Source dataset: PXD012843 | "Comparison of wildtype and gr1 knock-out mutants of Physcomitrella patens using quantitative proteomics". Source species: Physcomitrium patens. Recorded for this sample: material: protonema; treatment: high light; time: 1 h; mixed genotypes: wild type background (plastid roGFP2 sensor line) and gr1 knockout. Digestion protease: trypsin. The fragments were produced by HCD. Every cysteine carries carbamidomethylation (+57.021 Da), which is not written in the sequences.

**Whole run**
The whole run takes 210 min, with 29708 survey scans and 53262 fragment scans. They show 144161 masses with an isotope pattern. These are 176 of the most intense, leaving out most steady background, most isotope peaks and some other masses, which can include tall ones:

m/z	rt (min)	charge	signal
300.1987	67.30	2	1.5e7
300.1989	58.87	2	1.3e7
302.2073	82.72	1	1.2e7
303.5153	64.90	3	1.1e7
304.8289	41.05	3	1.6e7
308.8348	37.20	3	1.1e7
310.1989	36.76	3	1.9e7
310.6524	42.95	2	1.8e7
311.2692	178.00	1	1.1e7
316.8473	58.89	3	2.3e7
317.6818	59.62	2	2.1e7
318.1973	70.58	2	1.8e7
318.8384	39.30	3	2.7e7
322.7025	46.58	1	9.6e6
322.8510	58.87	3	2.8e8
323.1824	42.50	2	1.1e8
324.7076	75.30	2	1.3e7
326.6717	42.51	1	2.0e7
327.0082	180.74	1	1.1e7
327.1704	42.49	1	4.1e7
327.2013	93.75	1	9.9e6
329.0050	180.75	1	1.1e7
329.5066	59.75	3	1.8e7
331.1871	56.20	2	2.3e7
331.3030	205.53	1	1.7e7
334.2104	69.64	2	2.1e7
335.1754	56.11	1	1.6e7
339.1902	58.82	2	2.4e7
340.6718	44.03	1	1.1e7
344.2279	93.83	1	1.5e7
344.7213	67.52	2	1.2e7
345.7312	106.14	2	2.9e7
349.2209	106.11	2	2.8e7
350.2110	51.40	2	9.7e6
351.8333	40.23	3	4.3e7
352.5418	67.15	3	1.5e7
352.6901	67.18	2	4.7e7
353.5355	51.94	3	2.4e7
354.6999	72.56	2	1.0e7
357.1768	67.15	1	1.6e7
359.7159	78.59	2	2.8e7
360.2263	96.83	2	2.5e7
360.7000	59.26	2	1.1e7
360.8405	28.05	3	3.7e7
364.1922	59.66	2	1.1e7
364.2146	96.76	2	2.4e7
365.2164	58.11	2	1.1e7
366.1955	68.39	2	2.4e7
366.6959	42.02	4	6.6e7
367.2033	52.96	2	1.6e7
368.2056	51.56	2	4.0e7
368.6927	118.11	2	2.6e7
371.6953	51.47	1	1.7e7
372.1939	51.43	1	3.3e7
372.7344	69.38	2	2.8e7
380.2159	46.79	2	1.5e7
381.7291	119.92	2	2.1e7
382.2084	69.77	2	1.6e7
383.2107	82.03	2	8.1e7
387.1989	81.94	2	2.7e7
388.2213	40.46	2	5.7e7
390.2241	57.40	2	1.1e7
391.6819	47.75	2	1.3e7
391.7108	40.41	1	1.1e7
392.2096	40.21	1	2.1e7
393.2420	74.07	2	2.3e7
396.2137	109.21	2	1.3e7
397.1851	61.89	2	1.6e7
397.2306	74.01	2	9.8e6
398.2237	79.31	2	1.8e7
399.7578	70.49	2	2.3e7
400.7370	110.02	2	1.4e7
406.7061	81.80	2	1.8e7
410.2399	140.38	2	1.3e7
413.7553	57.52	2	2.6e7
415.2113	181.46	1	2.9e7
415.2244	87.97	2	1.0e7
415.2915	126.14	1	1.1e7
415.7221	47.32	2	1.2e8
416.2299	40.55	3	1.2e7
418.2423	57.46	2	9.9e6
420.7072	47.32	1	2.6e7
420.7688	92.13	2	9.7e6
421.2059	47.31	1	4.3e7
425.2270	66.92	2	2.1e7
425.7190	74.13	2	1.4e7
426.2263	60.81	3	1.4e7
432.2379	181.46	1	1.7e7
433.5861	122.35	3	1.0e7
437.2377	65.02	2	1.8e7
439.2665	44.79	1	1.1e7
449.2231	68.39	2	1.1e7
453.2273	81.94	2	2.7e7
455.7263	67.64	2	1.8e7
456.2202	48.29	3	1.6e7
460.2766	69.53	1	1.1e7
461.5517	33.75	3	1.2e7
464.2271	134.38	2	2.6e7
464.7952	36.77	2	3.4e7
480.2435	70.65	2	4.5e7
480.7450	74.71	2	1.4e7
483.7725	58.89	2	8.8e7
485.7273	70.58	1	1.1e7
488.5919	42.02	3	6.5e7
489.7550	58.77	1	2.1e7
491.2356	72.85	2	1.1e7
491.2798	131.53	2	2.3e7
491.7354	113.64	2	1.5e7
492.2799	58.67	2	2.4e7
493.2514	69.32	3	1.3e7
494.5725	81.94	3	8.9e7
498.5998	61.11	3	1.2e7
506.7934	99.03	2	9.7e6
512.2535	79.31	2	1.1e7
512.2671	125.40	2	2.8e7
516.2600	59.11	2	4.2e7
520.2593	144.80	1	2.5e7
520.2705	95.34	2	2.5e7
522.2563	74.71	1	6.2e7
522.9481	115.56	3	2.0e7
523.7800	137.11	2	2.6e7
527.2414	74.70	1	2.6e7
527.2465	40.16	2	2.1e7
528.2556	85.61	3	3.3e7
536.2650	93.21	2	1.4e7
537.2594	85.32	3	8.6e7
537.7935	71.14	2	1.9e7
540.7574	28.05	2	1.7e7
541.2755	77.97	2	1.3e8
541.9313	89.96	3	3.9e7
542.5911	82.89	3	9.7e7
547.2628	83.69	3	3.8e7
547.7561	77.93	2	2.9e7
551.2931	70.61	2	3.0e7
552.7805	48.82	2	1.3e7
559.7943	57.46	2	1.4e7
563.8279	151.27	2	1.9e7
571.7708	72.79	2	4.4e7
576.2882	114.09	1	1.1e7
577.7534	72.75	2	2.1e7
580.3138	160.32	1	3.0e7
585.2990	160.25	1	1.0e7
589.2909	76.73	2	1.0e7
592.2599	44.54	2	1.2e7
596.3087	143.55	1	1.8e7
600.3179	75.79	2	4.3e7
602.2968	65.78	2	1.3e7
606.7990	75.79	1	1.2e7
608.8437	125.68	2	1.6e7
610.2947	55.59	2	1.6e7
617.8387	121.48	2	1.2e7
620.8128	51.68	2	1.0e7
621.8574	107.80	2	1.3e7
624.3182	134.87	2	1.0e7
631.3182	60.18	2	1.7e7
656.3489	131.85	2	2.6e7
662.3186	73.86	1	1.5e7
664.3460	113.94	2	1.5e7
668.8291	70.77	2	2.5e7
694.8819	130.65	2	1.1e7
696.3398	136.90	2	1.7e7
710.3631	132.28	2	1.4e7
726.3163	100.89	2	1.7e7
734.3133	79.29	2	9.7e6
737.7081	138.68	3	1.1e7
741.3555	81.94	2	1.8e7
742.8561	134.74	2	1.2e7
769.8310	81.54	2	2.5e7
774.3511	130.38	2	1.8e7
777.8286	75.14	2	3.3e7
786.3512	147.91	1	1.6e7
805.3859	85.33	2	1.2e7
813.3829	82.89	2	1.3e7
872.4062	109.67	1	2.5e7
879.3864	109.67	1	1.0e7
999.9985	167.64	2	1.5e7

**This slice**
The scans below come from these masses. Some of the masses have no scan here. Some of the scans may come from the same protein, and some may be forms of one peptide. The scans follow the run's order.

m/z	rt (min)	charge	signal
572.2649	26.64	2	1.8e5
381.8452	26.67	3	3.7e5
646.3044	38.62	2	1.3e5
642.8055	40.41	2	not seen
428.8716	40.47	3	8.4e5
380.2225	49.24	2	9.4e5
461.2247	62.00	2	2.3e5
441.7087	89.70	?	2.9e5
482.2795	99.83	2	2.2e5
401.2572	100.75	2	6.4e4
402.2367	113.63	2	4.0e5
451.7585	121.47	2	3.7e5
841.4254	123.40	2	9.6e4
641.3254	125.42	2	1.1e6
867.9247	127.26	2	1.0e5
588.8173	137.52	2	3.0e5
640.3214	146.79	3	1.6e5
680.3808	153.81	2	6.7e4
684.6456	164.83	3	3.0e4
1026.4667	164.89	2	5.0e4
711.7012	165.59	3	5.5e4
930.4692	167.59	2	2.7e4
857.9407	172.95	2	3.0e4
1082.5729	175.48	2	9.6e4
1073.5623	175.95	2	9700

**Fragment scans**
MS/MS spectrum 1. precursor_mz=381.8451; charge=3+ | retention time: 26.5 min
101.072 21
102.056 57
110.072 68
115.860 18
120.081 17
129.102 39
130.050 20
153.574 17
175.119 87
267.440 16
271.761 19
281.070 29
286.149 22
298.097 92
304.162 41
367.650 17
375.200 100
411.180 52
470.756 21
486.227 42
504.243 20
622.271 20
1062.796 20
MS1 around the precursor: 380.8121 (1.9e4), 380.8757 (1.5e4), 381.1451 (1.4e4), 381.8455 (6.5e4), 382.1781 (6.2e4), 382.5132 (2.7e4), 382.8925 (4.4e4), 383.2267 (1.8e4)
Rank 1: CHIQTEAER (prob. 0.99)
Assignments: 175.12 y1; 304.16 y2; 375.20 y3; 504.24 y4; 298.10 b2; 411.18 b3; 286.15 y2-H2O; 486.23 y4-H2O; 101.07 immonium Q; 102.06 immonium E; 110.07 immonium H

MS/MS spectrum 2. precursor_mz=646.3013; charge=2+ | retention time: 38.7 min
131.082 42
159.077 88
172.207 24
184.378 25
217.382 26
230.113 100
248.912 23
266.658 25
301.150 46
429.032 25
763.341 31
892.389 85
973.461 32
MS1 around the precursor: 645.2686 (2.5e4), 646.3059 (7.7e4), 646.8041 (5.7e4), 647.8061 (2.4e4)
Rank 1: SAAAVEEQTEEK (prob. 0.90)
Assignments: 763.34 y6; 892.39 y7; 159.08 b2; 230.11 b3; 301.15 b4; 131.08 a2

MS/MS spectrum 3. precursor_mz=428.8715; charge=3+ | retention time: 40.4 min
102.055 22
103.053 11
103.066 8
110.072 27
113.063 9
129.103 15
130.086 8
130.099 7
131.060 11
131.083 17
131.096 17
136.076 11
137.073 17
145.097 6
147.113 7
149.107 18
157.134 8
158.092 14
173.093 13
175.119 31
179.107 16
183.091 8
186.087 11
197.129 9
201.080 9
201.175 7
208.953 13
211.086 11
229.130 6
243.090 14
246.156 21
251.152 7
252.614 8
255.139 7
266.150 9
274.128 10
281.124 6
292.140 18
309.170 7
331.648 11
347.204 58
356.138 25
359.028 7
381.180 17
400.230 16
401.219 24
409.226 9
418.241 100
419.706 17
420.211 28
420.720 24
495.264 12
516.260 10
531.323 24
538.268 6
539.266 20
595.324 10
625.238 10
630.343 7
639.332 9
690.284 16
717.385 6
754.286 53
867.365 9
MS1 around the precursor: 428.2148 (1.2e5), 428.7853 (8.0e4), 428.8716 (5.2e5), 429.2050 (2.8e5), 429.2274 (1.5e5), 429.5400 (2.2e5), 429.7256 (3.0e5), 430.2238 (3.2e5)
Rank 1: M(+15.99)AHPDGELATAR (prob. 0.98)
Assignments: 175.12 y1; 246.16 y2; 347.20 y3; 418.24 y4; 531.32 y5; 717.39 y7; 356.14 b3; 625.24 b6; 754.29 b7; 867.37 b8; 158.09 y1-NH3; 229.13 y2-NH3; 400.23 y4-H2O; 401.22 y4-NH3; 292.14 b3-CH4SO; 690.28 b7-CH4SO; 145.10 int. AT-CO; 173.09 int. AT; 102.06 immonium E; 110.07 immonium H

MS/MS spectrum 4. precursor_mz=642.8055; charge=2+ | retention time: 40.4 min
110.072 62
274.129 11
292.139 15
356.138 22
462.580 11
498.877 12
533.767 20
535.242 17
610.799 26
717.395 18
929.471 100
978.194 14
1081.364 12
Rank 1: M(+15.99)AHPDGELATAR (prob. 0.90)
Assignments: 717.40 y7; 929.47 y9; 533.77 y10++; 356.14 b3; 292.14 b3-CH4SO; 110.07 immonium H

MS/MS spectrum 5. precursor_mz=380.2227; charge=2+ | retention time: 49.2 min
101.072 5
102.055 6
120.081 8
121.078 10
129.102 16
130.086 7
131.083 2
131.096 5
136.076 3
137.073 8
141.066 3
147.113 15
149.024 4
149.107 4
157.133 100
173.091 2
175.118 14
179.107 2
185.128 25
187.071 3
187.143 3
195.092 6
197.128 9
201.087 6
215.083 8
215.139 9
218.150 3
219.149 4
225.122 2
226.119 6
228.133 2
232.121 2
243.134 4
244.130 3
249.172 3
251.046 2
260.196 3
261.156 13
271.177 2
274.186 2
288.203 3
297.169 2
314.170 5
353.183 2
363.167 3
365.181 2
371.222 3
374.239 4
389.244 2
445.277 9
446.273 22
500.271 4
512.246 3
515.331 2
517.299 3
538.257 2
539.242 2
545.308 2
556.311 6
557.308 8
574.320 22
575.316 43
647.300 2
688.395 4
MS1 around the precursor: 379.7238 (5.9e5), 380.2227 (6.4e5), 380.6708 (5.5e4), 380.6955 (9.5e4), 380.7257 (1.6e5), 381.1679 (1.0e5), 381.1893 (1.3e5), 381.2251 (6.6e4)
Rank 1: ALEGTIR (prob. 0.95)
Assignments: 175.12 y1; 288.20 y2; 389.24 y3; 446.27 y4; 575.32 y5; 688.40 y6; 185.13 b2; 314.17 b3; 271.18 y2-NH3; 557.31 y5-H2O; 353.18 b4-H2O; 157.13 a2; 371.22 prec-H2O++; 187.07 int. EG; 187.14 int. TI-CO; 197.13 int. TI-H2O; 215.14 int. TI; 225.12 int. LE-H2O; 243.13 int. LE; 102.06 immonium E

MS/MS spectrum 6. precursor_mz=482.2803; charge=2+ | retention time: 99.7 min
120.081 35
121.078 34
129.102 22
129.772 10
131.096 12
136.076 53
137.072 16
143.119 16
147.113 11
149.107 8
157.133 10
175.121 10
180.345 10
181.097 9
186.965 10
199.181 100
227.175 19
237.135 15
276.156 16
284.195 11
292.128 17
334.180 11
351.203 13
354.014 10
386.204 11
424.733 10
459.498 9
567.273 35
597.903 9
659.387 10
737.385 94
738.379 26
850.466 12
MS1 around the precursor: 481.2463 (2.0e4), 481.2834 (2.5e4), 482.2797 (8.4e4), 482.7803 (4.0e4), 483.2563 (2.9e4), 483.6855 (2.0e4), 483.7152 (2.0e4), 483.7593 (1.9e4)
Rank 1: LLGIYQEK (prob. 0.99)
Assignments: 147.11 y1; 276.16 y2; 567.27 y4; 737.39 y6; 850.47 y7; 227.18 b2; 284.20 b3; 129.10 y1-H2O; 386.20 y3-H2O; 199.18 a2; 292.13 int. YQ; 136.08 immonium Y

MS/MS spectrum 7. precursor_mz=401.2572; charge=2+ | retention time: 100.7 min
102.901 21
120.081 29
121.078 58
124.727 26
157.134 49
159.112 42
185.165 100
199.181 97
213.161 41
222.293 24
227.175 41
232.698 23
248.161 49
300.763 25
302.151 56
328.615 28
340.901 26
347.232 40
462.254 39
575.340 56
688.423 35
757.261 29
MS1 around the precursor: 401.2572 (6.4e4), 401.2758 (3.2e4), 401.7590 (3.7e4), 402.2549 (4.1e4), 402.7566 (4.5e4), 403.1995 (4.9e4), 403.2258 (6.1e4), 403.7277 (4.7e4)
Rank 1: ILIDVTK (prob. 0.99)
Assignments: 248.16 y2; 347.23 y3; 462.25 y4; 575.34 y5; 688.42 y6; 227.18 b2; 199.18 a2

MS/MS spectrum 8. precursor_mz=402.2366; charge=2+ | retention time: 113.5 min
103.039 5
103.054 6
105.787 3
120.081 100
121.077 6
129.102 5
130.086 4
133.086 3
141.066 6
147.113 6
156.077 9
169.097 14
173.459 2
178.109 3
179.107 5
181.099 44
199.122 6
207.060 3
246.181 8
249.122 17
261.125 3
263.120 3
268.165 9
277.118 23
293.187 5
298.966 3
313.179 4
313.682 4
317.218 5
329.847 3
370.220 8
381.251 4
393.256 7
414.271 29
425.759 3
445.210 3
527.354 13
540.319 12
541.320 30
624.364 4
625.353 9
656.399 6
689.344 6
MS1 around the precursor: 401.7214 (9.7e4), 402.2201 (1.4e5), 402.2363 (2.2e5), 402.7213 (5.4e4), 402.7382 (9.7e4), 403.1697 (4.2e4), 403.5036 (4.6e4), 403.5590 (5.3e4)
Rank 1: FEIPAVK (prob. 0.99)
Assignments: 147.11 y1; 246.18 y2; 317.22 y3; 414.27 y4; 527.35 y5; 656.40 y6; 277.12 b2; 129.10 y1-H2O; 130.09 y1-NH3; 199.12 y4-NH3++; 249.12 a2; 169.10 int. PA; 268.17 int. PAV; 381.25 int. IPAV; 120.08 immonium F

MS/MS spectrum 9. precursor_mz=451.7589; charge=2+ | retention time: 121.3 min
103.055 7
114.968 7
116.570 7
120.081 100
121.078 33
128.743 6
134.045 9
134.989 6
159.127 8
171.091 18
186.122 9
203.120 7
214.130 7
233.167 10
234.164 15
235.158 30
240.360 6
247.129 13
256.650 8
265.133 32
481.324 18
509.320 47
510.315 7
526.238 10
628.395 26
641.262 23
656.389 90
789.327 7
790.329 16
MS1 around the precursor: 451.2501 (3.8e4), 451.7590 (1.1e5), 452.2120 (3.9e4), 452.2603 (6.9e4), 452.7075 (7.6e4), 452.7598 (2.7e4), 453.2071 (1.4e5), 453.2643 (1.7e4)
Rank 1: GRVPVFLD (prob. 0.95)
Assignments: 134.05 y1; 247.13 y2; 214.13 b2; 509.32 b5; 656.39 b6; 481.32 a5; 628.40 a6; 120.08 immonium F

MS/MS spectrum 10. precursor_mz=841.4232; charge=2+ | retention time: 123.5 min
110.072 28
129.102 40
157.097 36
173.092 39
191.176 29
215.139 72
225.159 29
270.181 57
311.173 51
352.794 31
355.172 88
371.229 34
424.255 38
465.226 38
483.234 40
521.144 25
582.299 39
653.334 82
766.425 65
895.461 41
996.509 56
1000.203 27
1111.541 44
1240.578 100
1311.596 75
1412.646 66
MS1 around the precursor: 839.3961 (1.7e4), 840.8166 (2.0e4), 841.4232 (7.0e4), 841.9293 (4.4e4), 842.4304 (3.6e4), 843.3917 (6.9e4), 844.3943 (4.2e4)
Rank 1: GVITAEDTELAVQHGAA (prob. 0.99)
Assignments: 355.17 y4; 483.23 y5; 582.30 y6; 653.33 y7; 766.43 y8; 895.46 y9; 996.51 y10; 1111.54 y11; 1240.58 y12; 157.10 b2; 270.18 b3; 371.23 b4; 424.26 b5-H2O; 129.10 a2; 173.09 int. TA; 215.14 int. IT; 110.07 immonium H

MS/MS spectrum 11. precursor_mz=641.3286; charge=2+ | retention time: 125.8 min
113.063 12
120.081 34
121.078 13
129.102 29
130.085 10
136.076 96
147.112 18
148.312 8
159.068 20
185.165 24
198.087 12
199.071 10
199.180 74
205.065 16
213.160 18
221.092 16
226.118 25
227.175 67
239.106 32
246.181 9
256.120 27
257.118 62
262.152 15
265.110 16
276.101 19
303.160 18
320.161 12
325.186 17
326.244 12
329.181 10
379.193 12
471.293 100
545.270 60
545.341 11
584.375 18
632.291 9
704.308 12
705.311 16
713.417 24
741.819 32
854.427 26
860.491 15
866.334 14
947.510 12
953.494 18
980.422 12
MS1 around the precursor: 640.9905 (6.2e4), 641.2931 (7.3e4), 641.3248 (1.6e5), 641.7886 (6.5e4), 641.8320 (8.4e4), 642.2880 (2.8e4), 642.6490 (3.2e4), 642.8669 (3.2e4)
Rank 1: YGNSFEIPQVK (prob. 0.99)
Assignments: 147.11 y1; 246.18 y2; 471.29 y4; 584.38 y5; 713.42 y6; 860.49 y7; 947.51 y8; 221.09 b2; 129.10 y1-H2O; 130.09 y1-NH3; 325.19 int. PQV; 120.08 immonium F; 136.08 immonium Y

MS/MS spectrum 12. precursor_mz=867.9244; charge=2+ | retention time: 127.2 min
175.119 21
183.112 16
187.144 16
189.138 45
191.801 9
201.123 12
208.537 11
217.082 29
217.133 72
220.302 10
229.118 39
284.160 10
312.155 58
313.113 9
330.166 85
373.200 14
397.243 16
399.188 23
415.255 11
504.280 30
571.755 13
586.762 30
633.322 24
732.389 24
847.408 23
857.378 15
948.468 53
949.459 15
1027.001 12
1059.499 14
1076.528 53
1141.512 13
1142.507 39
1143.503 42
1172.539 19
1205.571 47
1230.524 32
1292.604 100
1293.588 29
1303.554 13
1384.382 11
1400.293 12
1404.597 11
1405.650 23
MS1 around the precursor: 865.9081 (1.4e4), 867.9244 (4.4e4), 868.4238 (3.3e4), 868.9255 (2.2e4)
Rank 1: IDTLSEQTDVESLER (prob. 0.99)
Assignments: 175.12 y1; 504.28 y4; 633.32 y5; 732.39 y6; 847.41 y7; 948.47 y8; 1076.53 y9; 1205.57 y10; 1292.60 y11; 229.12 b2; 330.17 b3; 1059.50 y9-NH3; 312.16 b3-H2O; 201.12 a2; 217.08 int. DT

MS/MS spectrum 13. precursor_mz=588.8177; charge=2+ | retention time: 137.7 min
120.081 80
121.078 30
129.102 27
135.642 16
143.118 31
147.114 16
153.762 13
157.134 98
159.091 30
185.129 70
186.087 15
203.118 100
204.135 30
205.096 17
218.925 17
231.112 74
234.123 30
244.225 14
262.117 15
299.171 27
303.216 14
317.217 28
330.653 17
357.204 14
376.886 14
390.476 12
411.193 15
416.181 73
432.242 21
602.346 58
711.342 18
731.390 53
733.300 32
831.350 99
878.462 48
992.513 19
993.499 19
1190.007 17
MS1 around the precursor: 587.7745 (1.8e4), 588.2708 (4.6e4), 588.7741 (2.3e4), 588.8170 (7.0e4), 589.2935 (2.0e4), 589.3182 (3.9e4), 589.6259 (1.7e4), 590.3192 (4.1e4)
Rank 1: LANFEGLDLGK (prob. 0.99)
Assignments: 147.11 y1; 204.14 y2; 317.22 y3; 432.24 y4; 602.35 y6; 731.39 y7; 878.46 y8; 992.51 y9; 185.13 b2; 299.17 b3; 129.10 y1-H2O; 157.13 a2; 186.09 int. AN; 234.12 int. NF-CO; 262.12 int. NF; 120.08 immonium F

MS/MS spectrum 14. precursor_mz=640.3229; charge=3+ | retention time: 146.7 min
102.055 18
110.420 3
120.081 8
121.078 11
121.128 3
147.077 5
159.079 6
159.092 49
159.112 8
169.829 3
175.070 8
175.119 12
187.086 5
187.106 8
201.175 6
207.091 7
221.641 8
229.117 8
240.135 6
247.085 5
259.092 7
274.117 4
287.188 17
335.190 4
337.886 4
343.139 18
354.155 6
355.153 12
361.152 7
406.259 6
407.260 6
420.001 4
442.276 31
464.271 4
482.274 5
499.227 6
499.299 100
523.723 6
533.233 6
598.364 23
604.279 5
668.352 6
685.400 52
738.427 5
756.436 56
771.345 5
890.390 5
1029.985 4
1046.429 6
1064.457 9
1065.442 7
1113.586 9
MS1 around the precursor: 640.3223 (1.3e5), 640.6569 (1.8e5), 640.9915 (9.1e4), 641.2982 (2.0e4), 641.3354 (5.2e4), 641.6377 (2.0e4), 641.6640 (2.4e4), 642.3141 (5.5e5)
Rank 1: SSWATSSVEEVASVGPGIR (prob. 0.99)
Assignments: 175.12 y1; 442.28 y4; 221.64 y4++; 499.30 y5; 598.36 y6; 685.40 y7; 756.44 y8; 1113.59 y11; 175.07 b2; 361.15 b3; 533.23 b5; 1064.46 b10; 482.27 y5-NH3; 738.43 y8-H2O; 343.14 b3-H2O; 1046.43 b10-H2O; 147.08 a2; 159.11 int. SV-CO; 187.11 int. SV; 229.12 int. VE; 259.09 int. EE; 274.12 int. SW; 102.06 immonium E; 159.09 immonium W

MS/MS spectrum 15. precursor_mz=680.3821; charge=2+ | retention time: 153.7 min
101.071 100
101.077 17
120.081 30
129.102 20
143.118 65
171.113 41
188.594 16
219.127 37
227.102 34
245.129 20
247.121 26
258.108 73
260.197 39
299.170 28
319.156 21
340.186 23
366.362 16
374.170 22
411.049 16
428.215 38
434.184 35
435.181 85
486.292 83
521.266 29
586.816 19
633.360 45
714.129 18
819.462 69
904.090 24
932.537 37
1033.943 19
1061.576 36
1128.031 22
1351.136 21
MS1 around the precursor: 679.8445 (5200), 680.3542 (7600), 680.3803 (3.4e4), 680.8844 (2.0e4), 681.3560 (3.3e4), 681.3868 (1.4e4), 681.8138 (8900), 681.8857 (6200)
Rank 1: GLQEISVFPEIK (prob. 0.99)
Assignments: 260.20 y2; 486.29 y4; 633.36 y5; 819.46 y7; 932.54 y8; 1061.58 y9; 171.11 b2; 299.17 b3; 428.22 b4; 129.10 y1-H2O; 586.82 y10-NH3++; 143.12 a2; 227.10 int. PE; 245.13 int. FP; 258.11 int. QE; 340.19 int. PEI; 374.17 int. FPE; 101.07 immonium Q; 120.08 immonium F

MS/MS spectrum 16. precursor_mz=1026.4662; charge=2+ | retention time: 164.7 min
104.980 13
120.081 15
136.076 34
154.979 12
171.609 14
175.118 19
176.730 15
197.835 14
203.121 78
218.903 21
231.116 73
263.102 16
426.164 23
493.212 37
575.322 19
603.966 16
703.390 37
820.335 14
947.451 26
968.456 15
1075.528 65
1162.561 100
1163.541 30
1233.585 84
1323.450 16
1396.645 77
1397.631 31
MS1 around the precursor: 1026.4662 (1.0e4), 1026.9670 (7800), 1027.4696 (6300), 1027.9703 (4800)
Rank 1: MVFDYYASGAEDQWTLR (prob. 0.99)
Assignments: 175.12 y1; 575.32 y4; 703.39 y5; 947.45 y7; 1075.53 y9; 1162.56 y10; 1233.59 y11; 1396.65 y12; 231.12 b2; 493.21 b4; 203.12 a2; 263.10 int. FD; 426.16 int. FDY; 120.08 immonium F; 136.08 immonium Y

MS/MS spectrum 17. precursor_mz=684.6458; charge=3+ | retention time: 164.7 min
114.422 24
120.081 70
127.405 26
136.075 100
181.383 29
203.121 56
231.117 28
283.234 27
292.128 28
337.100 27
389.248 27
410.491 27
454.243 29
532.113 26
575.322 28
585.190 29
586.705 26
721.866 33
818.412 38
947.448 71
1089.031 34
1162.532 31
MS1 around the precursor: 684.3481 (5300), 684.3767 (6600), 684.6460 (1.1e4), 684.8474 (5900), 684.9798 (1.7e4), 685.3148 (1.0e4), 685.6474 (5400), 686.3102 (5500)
The same neutral mass as scan 16, in a different charge state and at about the same time. Recurring here: scan 16's b2, y4 and y7.
Rank 1: MVFDYYASGAEDQWTLR (prob. 0.90)
Assignments: 389.25 y3; 575.32 y4; 818.41 y6; 947.45 y7; 1162.53 y10; 231.12 b2; 203.12 a2; 120.08 immonium F; 136.08 immonium Y

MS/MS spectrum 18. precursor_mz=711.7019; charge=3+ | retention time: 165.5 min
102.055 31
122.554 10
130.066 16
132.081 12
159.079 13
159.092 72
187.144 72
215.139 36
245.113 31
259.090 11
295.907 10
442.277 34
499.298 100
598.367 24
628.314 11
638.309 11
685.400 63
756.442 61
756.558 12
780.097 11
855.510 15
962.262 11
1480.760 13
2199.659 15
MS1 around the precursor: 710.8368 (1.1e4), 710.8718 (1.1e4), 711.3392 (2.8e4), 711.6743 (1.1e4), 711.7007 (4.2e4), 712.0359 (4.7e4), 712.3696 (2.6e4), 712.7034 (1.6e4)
Relative to scan 14, the neutral mass is about 214.14 Da heavier. Recurring here: that scan's y4, y5, y6, y7 and y8.
Rank 1: TLSSWATSSVEEVASVGPGIR (prob. 0.90)
Assignments: 442.28 y4; 499.30 y5; 598.37 y6; 685.40 y7; 756.44 y8; 855.51 y9; 215.14 b2; 628.31 b6-H2O; 187.14 a2; 259.09 int. EE; 102.06 immonium E; 159.09 immonium W

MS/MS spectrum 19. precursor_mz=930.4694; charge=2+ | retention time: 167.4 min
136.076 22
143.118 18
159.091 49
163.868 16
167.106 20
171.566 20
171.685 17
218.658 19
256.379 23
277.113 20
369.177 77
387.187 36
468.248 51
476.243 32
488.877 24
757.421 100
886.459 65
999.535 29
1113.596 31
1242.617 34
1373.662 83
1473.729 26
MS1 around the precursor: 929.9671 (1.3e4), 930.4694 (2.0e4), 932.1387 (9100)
Rank 1: DGLTVMENIEPALAETR as its M+1 isotope (prob. 0.99)
Assignments: 476.24 y4; 757.42 y7; 886.46 y8; 999.54 y9; 1113.60 y10; 1242.62 y11; 1373.66 y12; 387.19 b4; 369.18 b4-H2O; 468.25 b5-H2O

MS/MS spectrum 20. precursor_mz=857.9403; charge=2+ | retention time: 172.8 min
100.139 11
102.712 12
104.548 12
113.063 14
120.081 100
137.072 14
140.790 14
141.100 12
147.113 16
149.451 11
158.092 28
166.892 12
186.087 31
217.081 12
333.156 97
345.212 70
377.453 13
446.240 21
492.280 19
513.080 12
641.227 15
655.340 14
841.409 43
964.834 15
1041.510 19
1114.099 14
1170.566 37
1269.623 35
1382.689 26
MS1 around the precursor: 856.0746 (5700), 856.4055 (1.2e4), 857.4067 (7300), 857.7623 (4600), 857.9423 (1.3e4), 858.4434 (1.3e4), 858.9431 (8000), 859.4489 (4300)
Rank 1: NAFLVESLGEYFPTK (prob. 0.99)
Assignments: 147.11 y1; 345.21 y3; 492.28 y4; 655.34 y5; 841.41 y7; 1041.51 y9; 1170.57 y10; 1269.62 y11; 186.09 b2; 333.16 b3; 446.24 b4; 158.09 a2; 217.08 int. ES; 120.08 immonium F

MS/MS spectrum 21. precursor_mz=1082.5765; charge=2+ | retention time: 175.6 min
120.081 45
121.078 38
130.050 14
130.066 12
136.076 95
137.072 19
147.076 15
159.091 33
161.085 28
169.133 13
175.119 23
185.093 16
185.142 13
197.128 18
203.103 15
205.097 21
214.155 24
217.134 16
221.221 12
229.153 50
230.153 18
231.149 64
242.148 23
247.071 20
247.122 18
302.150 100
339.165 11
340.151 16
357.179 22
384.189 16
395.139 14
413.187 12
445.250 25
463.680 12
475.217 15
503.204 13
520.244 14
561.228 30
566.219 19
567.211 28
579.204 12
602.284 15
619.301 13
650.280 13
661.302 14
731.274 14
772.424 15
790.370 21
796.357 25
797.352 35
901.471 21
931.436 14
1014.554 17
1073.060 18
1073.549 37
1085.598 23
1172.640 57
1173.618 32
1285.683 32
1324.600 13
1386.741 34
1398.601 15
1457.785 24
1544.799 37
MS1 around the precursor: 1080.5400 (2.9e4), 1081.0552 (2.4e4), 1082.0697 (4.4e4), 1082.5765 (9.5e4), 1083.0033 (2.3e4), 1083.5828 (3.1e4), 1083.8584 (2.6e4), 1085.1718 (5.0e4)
Rank 1: QLDYVSATISALEEVVQAAR as its M+1 isotope (prob. 0.99)
Assignments: 175.12 y1; 445.25 y4; 772.42 y7; 901.47 y8; 1014.55 y9; 1085.60 y10; 1172.64 y11; 1386.74 y13; 1457.79 y14; 1544.80 y15; 242.15 b2; 357.18 b3; 520.24 b4; 619.30 b5; 339.17 b3-H2O; 340.15 b3-NH3; 503.20 b4-NH3; 602.28 b5-NH3; 214.16 a2; 1073.06 prec-H2O++; 1073.55 prec-NH3++; 136.08 immonium Y

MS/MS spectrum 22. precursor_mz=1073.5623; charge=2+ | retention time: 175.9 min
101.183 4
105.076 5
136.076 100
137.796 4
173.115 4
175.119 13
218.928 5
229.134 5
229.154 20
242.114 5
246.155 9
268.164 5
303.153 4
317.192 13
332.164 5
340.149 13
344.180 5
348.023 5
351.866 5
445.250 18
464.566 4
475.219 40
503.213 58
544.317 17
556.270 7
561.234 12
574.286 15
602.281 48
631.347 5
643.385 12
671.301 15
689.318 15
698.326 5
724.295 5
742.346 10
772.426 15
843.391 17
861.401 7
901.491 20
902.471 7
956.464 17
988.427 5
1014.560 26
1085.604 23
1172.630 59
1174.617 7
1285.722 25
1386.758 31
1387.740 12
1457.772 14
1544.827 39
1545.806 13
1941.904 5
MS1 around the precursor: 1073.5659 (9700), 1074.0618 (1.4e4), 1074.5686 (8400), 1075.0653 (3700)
Rank 1: (-17.03)-QLDYVSATISALEEVVQAAR (prob. 0.90)
Assignments: 175.12 y1; 246.16 y2; 317.19 y3; 445.25 y4; 544.32 y5; 643.39 y6; 772.43 y7; 901.49 y8; 1014.56 y9; 1085.60 y10; 1172.63 y11; 1285.72 y12; 1386.76 y13; 1457.77 y14; 1544.83 y15; 340.15 b3; 503.21 b4; 602.28 b5; 689.32 b6; 861.40 b8; 671.30 b6-H2O; 742.35 b7-H2O; 843.39 b8-H2O; 956.46 b9-H2O; 475.22 a4; 574.29 a5; 136.08 immonium Y

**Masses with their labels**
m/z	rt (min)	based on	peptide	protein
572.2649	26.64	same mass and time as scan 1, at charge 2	CHIQTEAER	(S)-2-hydroxy-acid oxidase (A9SRU3)
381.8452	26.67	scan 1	CHIQTEAER	(S)-2-hydroxy-acid oxidase (A9SRU3)
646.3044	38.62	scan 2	SAAAVEEQTEEK	Large ribosomal subunit protein uL5c (A0A2K1L1W3)
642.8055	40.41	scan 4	M(+15.99)AHPDGELATAR	a variant or close relative of (S)-2-hydroxy-acid oxidase (A9SRU3)
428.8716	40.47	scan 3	M(+15.99)AHPDGELATAR	a variant or close relative of (S)-2-hydroxy-acid oxidase (A9SRU3)
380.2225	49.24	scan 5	ALEGTIR	Large ribosomal subunit protein uL5c (A0A2K1L1W3)
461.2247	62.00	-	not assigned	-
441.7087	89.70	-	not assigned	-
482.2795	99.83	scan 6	LLGIYQEK	Large ribosomal subunit protein uL5c (A0A2K1L1W3)
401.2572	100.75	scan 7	ILIDVTK	(S)-2-hydroxy-acid oxidase (A9SRU3)
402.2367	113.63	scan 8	FEIPAVK	a variant or close relative of Large ribosomal subunit protein uL5c (A0A2K1L1W3)
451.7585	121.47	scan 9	GRVPVFLD	a variant or close relative of (S)-2-hydroxy-acid oxidase (A9SRU3)
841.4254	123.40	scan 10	GVITAEDTELAVQHGAA	(S)-2-hydroxy-acid oxidase (A9SRU3)
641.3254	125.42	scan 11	YGNSFEIPQVK	Large ribosomal subunit protein uL5c (A0A2K1L1W3)
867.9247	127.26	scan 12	IDTLSEQTDVESLER	Armadillo-like repeats domain-containing protein (A0A2K1KX51)
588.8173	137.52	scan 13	LANFEGLDLGK	(S)-2-hydroxy-acid oxidase (A9SRU3)
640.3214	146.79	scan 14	SSWATSSVEEVASVGPGIR	(S)-2-hydroxy-acid oxidase (A9SRU3)
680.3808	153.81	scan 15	GLQEISVFPEIK	Large ribosomal subunit protein uL5c (A0A2K1L1W3)
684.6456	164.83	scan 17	MVFDYYASGAEDQWTLR	a variant or close relative of (S)-2-hydroxy-acid oxidase (A9SRU3)
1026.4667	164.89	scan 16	MVFDYYASGAEDQWTLR	a variant or close relative of (S)-2-hydroxy-acid oxidase (A9SRU3)
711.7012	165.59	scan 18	TLSSWATSSVEEVASVGPGIR	(S)-2-hydroxy-acid oxidase (A9SRU3)
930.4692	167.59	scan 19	DGLTVMENIEPALAETR as its M+1 isotope	ABC transporter domain-containing protein (A0A2K1L300)
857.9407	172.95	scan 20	NAFLVESLGEYFPTK	Armadillo-like repeats domain-containing protein (A0A2K1KX51)
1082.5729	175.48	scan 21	QLDYVSATISALEEVVQAAR as its M+1 isotope	(S)-2-hydroxy-acid oxidase (A9SRU3)
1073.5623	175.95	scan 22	(-17.03)-QLDYVSATISALEEVVQAAR	(S)-2-hydroxy-acid oxidase (A9SRU3)

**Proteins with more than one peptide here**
- Scans 1, 3, 4, 7, 9, 10, 13, 14, 16, 17, 18, 21 and 22: 10 peptides of (S)-2-hydroxy-acid oxidase (LOC112296042, A9SRU3) or of its close relatives.
- Scans 2, 5, 6, 8, 11 and 15: 6 peptides of Large ribosomal subunit protein uL5c (PHYPA_002810, A0A2K1L1W3) or of its close relatives.
- Scans 12 and 20: 2 peptides of Armadillo-like repeats domain-containing protein (LOC112280519, A0A2K1KX51). These scans cover residues 209-223 and 361-375 of its 398 residues.